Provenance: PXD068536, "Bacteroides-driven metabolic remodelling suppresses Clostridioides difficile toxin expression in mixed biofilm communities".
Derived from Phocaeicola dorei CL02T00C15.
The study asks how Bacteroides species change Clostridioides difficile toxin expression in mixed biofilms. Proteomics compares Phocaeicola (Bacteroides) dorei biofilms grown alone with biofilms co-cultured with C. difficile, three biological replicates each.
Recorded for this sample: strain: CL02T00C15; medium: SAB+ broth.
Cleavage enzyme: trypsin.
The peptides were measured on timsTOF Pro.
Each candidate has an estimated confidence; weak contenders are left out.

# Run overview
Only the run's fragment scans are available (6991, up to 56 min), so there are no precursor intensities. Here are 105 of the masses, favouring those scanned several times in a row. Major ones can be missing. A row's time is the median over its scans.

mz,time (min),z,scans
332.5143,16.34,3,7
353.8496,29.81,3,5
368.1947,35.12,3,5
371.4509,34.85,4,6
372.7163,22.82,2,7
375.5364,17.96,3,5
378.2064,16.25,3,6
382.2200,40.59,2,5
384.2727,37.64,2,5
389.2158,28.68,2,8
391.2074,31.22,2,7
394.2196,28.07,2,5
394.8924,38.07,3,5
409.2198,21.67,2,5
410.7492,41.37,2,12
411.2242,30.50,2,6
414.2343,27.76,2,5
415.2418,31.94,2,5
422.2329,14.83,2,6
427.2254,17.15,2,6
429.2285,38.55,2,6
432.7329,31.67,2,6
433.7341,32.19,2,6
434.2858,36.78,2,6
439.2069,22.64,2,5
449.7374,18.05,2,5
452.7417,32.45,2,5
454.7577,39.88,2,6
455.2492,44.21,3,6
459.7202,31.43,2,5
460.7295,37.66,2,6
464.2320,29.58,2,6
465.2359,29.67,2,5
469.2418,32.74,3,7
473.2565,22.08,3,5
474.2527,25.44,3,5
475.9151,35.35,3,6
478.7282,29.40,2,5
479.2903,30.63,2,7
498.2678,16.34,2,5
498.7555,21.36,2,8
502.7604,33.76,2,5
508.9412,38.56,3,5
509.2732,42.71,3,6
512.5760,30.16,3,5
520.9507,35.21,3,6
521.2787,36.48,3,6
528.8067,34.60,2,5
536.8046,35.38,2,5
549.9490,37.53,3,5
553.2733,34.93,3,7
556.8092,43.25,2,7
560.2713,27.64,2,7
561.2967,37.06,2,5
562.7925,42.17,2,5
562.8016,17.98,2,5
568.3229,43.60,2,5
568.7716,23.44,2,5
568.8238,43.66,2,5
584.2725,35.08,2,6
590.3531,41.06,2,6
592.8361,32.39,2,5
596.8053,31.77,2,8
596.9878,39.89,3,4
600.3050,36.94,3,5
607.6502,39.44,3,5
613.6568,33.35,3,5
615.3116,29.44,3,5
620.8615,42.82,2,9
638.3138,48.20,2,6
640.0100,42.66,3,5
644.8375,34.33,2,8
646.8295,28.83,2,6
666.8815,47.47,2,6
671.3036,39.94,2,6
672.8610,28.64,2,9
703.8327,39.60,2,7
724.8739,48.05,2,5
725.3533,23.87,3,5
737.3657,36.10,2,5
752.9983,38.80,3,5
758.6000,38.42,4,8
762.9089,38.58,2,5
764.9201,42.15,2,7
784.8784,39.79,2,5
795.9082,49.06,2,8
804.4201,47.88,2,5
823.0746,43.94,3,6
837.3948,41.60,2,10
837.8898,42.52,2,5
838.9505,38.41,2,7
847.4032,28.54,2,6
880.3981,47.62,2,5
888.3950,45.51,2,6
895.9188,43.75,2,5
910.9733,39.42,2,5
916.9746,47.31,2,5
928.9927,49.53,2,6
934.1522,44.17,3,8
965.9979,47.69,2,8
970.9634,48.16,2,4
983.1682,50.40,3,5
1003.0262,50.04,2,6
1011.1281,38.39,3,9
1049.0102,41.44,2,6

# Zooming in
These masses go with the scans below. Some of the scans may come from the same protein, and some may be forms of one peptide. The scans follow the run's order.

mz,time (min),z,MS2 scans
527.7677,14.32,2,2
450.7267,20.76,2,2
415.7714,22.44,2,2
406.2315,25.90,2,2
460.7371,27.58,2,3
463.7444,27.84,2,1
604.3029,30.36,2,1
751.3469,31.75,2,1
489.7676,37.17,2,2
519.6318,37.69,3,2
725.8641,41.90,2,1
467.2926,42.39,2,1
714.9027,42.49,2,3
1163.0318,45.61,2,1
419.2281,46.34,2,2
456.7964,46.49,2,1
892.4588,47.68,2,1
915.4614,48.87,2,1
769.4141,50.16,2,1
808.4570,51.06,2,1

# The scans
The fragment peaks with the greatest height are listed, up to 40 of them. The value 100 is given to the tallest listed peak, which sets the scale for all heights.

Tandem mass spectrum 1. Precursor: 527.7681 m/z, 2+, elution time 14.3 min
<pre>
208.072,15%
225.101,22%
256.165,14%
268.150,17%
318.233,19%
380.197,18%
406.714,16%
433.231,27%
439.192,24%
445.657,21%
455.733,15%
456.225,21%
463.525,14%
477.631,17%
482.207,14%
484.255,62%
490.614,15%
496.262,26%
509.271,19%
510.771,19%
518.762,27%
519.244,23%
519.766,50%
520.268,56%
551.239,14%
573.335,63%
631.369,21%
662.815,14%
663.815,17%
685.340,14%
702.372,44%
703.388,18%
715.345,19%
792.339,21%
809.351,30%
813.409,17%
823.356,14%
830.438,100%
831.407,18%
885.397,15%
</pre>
Peak annotations: {"573.335": "y6", "702.372": "y7", "830.438": "y8", "484.255": "y9++", "225.101": "b2", "482.207": "b4", "809.351": "b8", "685.340": "y7-NH3", "813.409": "y8-NH3", "406.714": "y8-H2O++", "792.339": "b8-NH3", "518.762": "p-H2O++", "519.244": "p-NH3++"}
Plausible peptides:
1) SHQEGAQAVK [99%]
Protein: Chaperone protein HtpG (DWW04_11315, A0A412Z8L3)

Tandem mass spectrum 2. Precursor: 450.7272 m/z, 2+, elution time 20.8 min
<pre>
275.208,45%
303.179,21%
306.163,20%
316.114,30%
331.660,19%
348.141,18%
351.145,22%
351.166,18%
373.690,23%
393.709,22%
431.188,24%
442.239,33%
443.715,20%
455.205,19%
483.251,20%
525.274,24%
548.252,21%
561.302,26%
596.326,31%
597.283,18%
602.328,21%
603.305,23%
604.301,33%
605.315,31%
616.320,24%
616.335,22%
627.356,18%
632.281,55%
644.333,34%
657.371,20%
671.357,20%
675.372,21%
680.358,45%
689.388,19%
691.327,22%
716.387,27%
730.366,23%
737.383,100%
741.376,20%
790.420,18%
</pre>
Peak annotations: {"275.208": "y2", "680.358": "y5", "737.383": "y6"}
Plausible peptides:
1) YGEEFKK [95%]
Protein: ATP synthase subunit beta (atpD, A0A076J3L9)

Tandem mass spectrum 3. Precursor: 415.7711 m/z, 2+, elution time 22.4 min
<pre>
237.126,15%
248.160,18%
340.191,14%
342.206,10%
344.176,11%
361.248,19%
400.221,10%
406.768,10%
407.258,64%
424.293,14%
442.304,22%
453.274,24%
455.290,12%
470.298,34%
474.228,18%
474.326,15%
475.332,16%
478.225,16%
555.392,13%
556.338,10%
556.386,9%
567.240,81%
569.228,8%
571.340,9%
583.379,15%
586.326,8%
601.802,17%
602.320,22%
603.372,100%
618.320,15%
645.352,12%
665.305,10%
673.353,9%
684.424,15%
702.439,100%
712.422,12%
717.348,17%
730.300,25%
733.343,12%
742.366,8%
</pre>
Peak annotations: {"248.160": "y2", "361.248": "y3", "474.326": "y4", "603.372": "y5", "702.439": "y6", "470.298": "b4", "583.379": "b5", "684.424": "b6", "340.191": "b3-NH3", "453.274": "b4-NH3", "442.304": "a4", "406.768": "p-H2O++", "407.258": "p-NH3++"}
Plausible peptides:
1) KVEIITK [99%]
Protein: Chaperone protein HtpG (DWW04_11315, A0A412Z8L3)

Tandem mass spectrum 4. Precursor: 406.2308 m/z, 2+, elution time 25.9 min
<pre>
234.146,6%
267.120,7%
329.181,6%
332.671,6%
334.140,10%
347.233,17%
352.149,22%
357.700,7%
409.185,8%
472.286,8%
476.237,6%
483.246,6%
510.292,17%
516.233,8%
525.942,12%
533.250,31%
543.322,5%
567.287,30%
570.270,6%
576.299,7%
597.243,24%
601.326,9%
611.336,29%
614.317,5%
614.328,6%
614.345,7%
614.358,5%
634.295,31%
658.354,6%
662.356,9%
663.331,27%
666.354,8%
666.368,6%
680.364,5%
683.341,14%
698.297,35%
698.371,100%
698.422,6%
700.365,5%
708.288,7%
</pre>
Peak annotations: {"234.146": "y2", "347.233": "y3", "510.292": "y4", "611.336": "y5", "698.371": "y6", "680.364": "y6-H2O", "334.140": "internal STY-H2O", "352.149": "internal STY"}
Plausible peptides:
1) ISTYISK [99%]
Protein: Chaperone protein HtpG (DWW04_11315, A0A412Z8L3)

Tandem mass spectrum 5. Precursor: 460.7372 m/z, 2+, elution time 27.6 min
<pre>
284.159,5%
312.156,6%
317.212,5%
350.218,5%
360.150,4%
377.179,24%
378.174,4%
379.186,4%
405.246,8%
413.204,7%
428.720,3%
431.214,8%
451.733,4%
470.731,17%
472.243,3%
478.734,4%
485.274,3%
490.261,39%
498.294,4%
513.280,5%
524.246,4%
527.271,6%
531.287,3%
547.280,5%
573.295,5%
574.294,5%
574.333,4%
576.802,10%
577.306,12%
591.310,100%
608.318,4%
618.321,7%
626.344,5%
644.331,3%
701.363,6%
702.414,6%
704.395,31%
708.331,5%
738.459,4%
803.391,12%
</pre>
Peak annotations: {"377.179": "y3", "490.261": "y4", "591.310": "y5", "704.395": "y6", "431.214": "b4", "360.150": "y3-NH3", "573.295": "y5-H2O", "312.156": "b3-H2O", "413.204": "b4-H2O", "451.733": "p-H2O++"}
Plausible peptides:
1) DTITISDR [99%]
Protein: Chaperone protein HtpG (DWW04_11315, A0A412Z8L3)

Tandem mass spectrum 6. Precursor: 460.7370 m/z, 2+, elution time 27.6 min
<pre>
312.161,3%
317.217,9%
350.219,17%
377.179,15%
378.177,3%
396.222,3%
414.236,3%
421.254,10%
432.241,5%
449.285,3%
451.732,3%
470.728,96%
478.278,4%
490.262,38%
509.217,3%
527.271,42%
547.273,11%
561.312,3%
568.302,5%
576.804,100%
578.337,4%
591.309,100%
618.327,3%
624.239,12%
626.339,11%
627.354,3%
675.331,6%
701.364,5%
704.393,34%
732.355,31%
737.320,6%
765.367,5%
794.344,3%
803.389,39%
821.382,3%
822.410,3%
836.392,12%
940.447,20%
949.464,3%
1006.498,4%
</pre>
The same precursor as scan 5 and at about the same time. Recurring here: scan 5's y3, y4, y5 and y6.
Peak annotations: {"377.179": "y3", "490.262": "y4", "591.309": "y5", "704.393": "y6", "312.161": "b3-H2O", "451.732": "p-H2O++"}
Plausible peptides:
1) DTITISDR [98%]
Protein: Chaperone protein HtpG (DWW04_11315, A0A412Z8L3)

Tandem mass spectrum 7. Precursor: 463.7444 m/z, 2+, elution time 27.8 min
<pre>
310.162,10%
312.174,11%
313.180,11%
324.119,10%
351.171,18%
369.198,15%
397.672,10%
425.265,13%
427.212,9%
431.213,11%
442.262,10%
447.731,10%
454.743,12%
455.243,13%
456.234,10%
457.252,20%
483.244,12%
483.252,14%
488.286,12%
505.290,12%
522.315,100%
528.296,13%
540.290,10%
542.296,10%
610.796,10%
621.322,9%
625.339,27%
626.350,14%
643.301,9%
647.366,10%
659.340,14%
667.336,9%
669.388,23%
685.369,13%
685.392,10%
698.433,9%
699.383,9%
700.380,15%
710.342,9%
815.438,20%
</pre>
Peak annotations: {"312.174": "y2", "425.265": "y3", "522.315": "y4", "669.388": "y5", "505.290": "y4-NH3", "454.743": "p-H2O++", "455.243": "p-H2O++ iso1"}
Plausible peptides:
1) EGAFPIHR [99%]
Protein: ATP synthase subunit beta (atpD, A0A076J3L9)

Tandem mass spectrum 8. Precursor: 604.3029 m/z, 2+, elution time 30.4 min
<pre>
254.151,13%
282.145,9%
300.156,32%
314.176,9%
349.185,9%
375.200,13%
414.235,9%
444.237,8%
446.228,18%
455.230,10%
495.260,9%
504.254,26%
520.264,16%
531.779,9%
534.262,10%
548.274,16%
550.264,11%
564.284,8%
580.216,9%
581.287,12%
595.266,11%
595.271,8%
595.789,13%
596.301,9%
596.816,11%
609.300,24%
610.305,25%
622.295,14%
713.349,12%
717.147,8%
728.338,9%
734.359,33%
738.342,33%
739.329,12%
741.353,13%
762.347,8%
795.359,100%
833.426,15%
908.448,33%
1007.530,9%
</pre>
Peak annotations: {"375.200": "y4", "446.228": "y5", "609.300": "y6", "738.342": "y7", "795.359": "y8", "908.448": "y9", "1007.530": "y10", "504.254": "y10++", "300.156": "b3", "495.260": "y10-H2O++", "282.145": "b3-H2O", "581.287": "b6-H2O", "595.789": "p-NH3++"}
Plausible peptides:
1) EAVLGEYAGGNK [99%]
Protein: Chaperone protein HtpG (DWW04_11315, A0A412Z8L3)

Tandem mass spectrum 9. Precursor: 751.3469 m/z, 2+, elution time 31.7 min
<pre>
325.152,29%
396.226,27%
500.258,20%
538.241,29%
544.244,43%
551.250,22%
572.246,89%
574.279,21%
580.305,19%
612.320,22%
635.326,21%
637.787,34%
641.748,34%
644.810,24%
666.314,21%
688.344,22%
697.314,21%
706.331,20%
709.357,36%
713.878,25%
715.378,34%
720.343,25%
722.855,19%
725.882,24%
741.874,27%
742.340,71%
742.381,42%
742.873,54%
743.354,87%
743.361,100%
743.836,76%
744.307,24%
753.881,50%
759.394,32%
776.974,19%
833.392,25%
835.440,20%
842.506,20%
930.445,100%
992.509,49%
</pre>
Peak annotations: {"833.392": "y8", "930.445": "y9", "572.246": "b5", "742.340": "p-H2O++"}
Plausible peptides:
1) GTEFHPGENIGMGR [60%]
Protein: Large ribosomal subunit protein bL27 (rpmA, A0A0K2HNB8), if the peptide is right

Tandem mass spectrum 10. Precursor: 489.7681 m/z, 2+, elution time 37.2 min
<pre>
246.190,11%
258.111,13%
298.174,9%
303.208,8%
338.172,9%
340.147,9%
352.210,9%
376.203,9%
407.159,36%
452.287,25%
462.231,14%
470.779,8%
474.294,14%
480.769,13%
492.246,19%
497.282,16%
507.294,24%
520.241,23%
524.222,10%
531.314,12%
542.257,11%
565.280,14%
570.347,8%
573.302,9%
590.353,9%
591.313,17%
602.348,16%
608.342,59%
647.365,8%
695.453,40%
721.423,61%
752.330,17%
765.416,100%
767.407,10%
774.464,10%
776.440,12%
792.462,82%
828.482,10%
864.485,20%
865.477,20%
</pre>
Peak annotations: {"507.294": "y4", "608.342": "y5", "721.423": "y6", "792.462": "y7", "258.111": "b3", "591.313": "y5-NH3", "352.210": "y6-H2O++", "774.464": "y7-H2O", "480.769": "p-H2O++"}
Plausible peptides:
1) GEALTNFVK [99%]
Protein: Chaperone protein HtpG (DWW04_11315, A0A412Z8L3)
Likely also present: IVYQDLVK/2 at m/z 489.29, with y4 474.294, y5 602.348, y6 765.416, y7 864.485

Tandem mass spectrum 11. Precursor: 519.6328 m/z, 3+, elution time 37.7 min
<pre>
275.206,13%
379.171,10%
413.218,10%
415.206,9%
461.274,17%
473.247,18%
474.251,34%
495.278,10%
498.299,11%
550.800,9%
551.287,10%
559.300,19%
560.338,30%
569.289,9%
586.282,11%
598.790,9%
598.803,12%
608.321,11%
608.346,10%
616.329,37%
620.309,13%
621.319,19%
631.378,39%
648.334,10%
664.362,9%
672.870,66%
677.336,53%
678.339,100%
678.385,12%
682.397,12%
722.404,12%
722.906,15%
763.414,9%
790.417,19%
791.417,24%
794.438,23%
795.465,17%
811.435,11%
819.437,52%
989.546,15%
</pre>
Peak annotations: {"275.206": "y2", "461.274": "y4", "560.338": "y5", "631.378": "y6", "819.437": "y8", "989.546": "y10", "495.278": "y10++", "559.300": "y11++", "616.329": "y12++", "672.870": "y13++", "722.404": "y14++", "795.465": "b8", "550.800": "y11-NH3++", "664.362": "y13-NH3++", "608.346": "b6-NH3", "722.906": "y14++ iso1"}
Plausible peptides:
1) IVINQGLGMAVADKK [99%]
Protein: Large ribosomal subunit protein uL5 (rplE, A0AA95KTX3)

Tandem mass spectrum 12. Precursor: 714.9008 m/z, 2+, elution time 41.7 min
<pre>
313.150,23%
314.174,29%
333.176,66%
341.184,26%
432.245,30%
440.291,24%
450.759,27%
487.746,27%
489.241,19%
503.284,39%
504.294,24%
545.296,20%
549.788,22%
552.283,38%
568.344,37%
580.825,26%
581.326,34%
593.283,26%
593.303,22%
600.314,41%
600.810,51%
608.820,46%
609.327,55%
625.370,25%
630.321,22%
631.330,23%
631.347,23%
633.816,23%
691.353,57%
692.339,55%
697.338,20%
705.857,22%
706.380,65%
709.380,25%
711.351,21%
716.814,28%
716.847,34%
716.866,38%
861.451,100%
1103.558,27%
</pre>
Compared with scan 11, the neutral mass is about 128.09 Da lighter. Moved by the same mass: that scan's y4 to 333.176 (y3 here), y5 to 432.245 (y4 here), y6 to 503.284 (y5 here), y8 to 691.353 (y7 here), y10 to 861.451 (y9 here).
Peak annotations: {"333.176": "y3", "432.245": "y4", "503.284": "y5", "691.353": "y7", "861.451": "y9", "1103.558": "y11", "552.283": "y11++", "608.820": "y12++", "440.291": "b4", "568.344": "b5", "625.370": "b6", "600.314": "y12-NH3++", "706.380": "p-NH3++", "609.327": "y12++ iso1"}
Plausible peptides:
1) IVINQGLGMAVADK [99%]
Protein: Large ribosomal subunit protein uL5 (rplE, A0AA95KTX3)

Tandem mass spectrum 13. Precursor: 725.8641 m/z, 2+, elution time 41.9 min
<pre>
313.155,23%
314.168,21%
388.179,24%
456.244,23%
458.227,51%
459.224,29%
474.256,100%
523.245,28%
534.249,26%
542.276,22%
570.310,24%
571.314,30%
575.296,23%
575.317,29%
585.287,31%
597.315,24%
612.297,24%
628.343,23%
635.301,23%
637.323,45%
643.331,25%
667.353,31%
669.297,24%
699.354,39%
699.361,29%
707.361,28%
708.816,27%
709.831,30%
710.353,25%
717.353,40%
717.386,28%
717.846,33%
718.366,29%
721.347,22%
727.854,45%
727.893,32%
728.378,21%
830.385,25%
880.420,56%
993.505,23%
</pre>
Peak annotations: {"474.256": "y4", "637.323": "y5", "880.420": "y7", "993.505": "y8", "458.227": "b4", "571.314": "b5", "456.244": "y4-H2O", "717.353": "p-NH3++"}
Plausible peptides:
1) ITNELGWYPETK [90%]
Protein: dTDP-glucose 4,6-dehydratase (rfbB, A0A076IXR6)

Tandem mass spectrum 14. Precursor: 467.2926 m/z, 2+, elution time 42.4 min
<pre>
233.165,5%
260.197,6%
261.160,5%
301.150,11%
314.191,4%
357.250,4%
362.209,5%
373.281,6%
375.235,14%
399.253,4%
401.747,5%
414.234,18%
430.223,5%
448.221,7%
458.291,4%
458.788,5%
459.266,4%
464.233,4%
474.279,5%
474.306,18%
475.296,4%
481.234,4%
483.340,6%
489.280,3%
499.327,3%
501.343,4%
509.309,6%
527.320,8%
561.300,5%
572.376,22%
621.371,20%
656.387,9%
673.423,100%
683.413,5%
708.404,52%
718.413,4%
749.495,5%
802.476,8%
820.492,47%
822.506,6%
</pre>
Peak annotations: {"260.197": "y2", "373.281": "y3", "501.343": "y4", "572.376": "y5", "673.423": "y6", "820.492": "y7", "261.160": "b2", "362.209": "b3", "561.300": "b5", "802.476": "y7-H2O", "401.747": "y7-H2O++", "656.387": "b6-H2O", "233.165": "a2", "458.291": "p-H2O++", "301.150": "internal TAQ", "414.234": "internal TAQI", "448.221": "internal FTAQ"}
Plausible peptides:
1) LFTAQILK [99%]
Protein: Endonuclease (CE91St7_26690, A0A076IQV4)

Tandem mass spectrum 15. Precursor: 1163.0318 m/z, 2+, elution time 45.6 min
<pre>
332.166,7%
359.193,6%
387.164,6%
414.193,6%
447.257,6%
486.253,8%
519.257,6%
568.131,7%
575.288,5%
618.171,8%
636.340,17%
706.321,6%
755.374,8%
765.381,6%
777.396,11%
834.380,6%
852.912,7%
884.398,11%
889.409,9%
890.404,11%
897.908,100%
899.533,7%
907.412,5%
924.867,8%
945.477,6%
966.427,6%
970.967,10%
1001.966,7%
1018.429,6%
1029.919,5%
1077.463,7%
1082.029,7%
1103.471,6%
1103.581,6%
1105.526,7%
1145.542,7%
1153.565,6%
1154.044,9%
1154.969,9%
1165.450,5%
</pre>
Peak annotations: {"387.164": "b4", "706.321": "b7", "834.380": "b8", "1154.044": "p-H2O++"}
Plausible peptides:
1) MPSAVGYQPTLATEMGQMQER [60%]
Protein: ATP synthase subunit beta (atpD, A0A076J3L9), if the peptide is right

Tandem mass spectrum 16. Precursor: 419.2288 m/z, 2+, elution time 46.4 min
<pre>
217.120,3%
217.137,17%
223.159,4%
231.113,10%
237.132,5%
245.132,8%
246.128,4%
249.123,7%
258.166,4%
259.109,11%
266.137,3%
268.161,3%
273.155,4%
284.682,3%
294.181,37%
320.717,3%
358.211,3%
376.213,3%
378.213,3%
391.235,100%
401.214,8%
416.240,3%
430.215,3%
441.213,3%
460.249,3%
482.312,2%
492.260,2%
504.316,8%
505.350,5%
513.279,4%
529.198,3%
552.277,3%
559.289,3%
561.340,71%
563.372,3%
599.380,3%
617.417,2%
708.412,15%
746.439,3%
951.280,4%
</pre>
Peak annotations: {"294.181": "y2", "391.235": "y3", "504.316": "y4", "561.340": "y5", "708.412": "y6", "259.109": "b2-H2O", "249.123": "a2", "358.211": "internal LPF"}
Plausible peptides:
1) EFGLPFK [99%]
Protein: Large ribosomal subunit protein uL5 (rplE, A0AA95KTX3)

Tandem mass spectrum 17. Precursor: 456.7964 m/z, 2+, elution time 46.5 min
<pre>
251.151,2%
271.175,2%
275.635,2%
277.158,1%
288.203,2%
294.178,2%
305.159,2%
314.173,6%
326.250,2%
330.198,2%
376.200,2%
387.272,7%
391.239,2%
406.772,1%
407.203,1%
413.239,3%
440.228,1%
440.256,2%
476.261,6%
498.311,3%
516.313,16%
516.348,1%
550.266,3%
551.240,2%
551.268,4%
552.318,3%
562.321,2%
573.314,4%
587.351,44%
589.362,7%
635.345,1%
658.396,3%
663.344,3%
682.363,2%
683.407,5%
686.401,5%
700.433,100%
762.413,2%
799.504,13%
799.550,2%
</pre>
Peak annotations: {"288.203": "y2", "387.272": "y3", "516.313": "y4", "587.351": "y5", "294.178": "y5++", "700.433": "y6", "799.504": "y7", "326.250": "b3", "271.175": "y2-NH3", "498.311": "y4-H2O", "683.407": "y6-NH3", "314.173": "internal LAE", "413.239": "internal VLAE"}
Plausible peptides:
1) LVLAEVLR [99%]
Protein: Peptidase M15A C-terminal domain-containing protein (F2Y51_02540, A0A4V1YXJ0)

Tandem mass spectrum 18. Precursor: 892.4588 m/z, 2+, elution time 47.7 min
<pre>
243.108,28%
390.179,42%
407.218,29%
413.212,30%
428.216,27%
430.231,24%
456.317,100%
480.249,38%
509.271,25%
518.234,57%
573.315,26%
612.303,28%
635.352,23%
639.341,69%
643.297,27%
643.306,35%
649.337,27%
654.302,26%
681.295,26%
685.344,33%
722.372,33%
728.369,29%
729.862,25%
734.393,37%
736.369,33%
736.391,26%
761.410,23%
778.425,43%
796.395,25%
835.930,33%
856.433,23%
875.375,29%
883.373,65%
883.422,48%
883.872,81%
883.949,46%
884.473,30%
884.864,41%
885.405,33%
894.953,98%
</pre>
Peak annotations: {"456.317": "y4", "243.108": "b2", "390.179": "b3", "518.234": "b4", "681.295": "b5", "883.949": "p-NH3++"}
Plausible peptides:
1) NQFQYSSTMQIPVLK [90%]
Protein: Large ribosomal subunit protein uL5 (rplE, A0AA95KTX3)

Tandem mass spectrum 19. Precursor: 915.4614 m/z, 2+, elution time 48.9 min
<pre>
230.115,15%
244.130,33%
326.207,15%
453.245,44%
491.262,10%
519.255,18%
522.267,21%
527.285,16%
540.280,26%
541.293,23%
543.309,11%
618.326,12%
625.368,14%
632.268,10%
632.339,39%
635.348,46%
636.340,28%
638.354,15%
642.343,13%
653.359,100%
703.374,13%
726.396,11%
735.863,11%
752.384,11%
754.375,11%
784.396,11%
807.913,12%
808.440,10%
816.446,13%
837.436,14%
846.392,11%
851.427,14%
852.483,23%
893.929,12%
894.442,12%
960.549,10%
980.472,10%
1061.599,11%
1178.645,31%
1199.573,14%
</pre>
Peak annotations: {"980.472": "y9", "519.255": "b4", "632.339": "b5", "703.374": "b6", "491.262": "a4"}
Plausible peptides:
1) YINQIAFSGANDFLEK [90%]
Protein: Chaperone protein HtpG (DWW04_11315, A0A412Z8L3)

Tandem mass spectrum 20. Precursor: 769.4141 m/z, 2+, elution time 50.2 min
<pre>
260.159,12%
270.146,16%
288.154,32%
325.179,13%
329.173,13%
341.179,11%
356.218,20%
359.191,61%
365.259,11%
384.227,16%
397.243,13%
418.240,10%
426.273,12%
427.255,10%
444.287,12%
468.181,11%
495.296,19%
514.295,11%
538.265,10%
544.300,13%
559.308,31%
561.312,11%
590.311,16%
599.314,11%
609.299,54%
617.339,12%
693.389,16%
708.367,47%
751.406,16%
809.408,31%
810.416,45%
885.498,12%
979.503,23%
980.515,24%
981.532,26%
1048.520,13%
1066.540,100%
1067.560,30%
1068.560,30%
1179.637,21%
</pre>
Peak annotations: {"538.265": "y4", "609.299": "y5", "708.367": "y6", "809.408": "y7", "979.503": "y9", "1066.540": "y10", "1179.637": "y11", "590.311": "y11++", "288.154": "b3", "359.191": "b4", "559.308": "b6", "617.339": "y12-NH3++", "270.146": "b3-H2O", "341.179": "b4-H2O", "260.159": "a3", "980.515": "y9 iso1"}
Plausible peptides:
1) SSIALSGLTVAESFR [99%]
Protein: ATP synthase subunit beta (atpD, A0A076J3L9)

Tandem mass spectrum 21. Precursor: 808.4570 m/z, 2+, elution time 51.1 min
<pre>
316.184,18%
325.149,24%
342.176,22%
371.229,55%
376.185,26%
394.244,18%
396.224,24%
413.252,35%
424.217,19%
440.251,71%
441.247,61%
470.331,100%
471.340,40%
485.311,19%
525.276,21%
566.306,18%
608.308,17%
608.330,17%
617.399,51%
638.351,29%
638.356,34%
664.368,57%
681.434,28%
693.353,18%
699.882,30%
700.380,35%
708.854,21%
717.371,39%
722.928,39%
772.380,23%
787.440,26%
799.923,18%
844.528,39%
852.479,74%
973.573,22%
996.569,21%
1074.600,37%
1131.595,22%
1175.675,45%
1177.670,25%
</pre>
Peak annotations: {"470.331": "y4", "617.399": "y5", "844.528": "y7", "973.573": "y8", "1074.600": "y9", "1175.675": "y10", "722.928": "y13++", "342.176": "b4", "441.247": "b5", "772.380": "b8", "325.149": "b4-NH3", "424.217": "b5-NH3", "525.276": "b6-NH3", "413.252": "a5", "371.229": "internal IGVT"}
Plausible peptides:
1) GNIGVTTENIFPIIK [99%]
Protein: Chaperone protein HtpG (DWW04_11315, A0A412Z8L3)

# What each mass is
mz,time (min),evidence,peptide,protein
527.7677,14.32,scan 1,SHQEGAQAVK,Chaperone protein HtpG (A0A412Z8L3)
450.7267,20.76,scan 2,YGEEFKK,atpD
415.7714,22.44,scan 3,KVEIITK,Chaperone protein HtpG (A0A412Z8L3)
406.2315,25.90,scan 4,ISTYISK,Chaperone protein HtpG (A0A412Z8L3)
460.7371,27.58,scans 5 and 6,DTITISDR,Chaperone protein HtpG (A0A412Z8L3)
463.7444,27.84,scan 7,EGAFPIHR,atpD
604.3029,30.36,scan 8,EAVLGEYAGGNK,Chaperone protein HtpG (A0A412Z8L3)
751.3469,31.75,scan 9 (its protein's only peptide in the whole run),GTEFHPGENIGMGR (uncertain),"rpmA, if the peptide is right (rests on one peptide)"
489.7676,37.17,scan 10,GEALTNFVK,Chaperone protein HtpG (A0A412Z8L3)
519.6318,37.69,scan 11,IVINQGLGMAVADKK,rplE
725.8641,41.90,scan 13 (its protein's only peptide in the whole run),ITNELGWYPETK,rfbB (rests on one peptide)
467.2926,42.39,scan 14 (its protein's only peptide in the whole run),LFTAQILK,Endonuclease (A0A076IQV4) (rests on one peptide)
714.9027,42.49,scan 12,IVINQGLGMAVADK,rplE
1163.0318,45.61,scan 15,MPSAVGYQPTLATEMGQMQER (uncertain),"atpD, if the peptide is right"
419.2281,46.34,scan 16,EFGLPFK,rplE
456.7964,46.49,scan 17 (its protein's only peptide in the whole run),LVLAEVLR,Peptidase M15A C-terminal domain-containing protein (A0A4V1YXJ0) (rests on one peptide)
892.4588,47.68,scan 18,NQFQYSSTMQIPVLK,rplE
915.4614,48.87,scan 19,YINQIAFSGANDFLEK,Chaperone protein HtpG (A0A412Z8L3)
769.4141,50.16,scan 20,SSIALSGLTVAESFR,atpD
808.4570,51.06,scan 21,GNIGVTTENIFPIIK,Chaperone protein HtpG (A0A412Z8L3)

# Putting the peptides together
- Scans 1, 3, 4, 5, 6, 8, 10, 19 and 21: 8 peptides of Chaperone protein HtpG (DWW04_11315, A0A412Z8L3). These scans cover residues 4-18, 68-75, 87-102, 127-143, 338-344, 638-649 and 667-675 of its 681 residues.
- Scans 2, 7 and 20: 3 peptides of ATP synthase subunit beta (atpD, A0A076J3L9). These scans cover residues 114-121, 211-217 and 254-268 of its 511 residues. Scan 15 may belong here too.
- Scans 11, 12, 16 and 18: 4 peptides of Large ribosomal subunit protein uL5 (rplE, A0AA95KTX3). These scans cover residues 21-35, 37-51 and 174-180 of its 193 residues.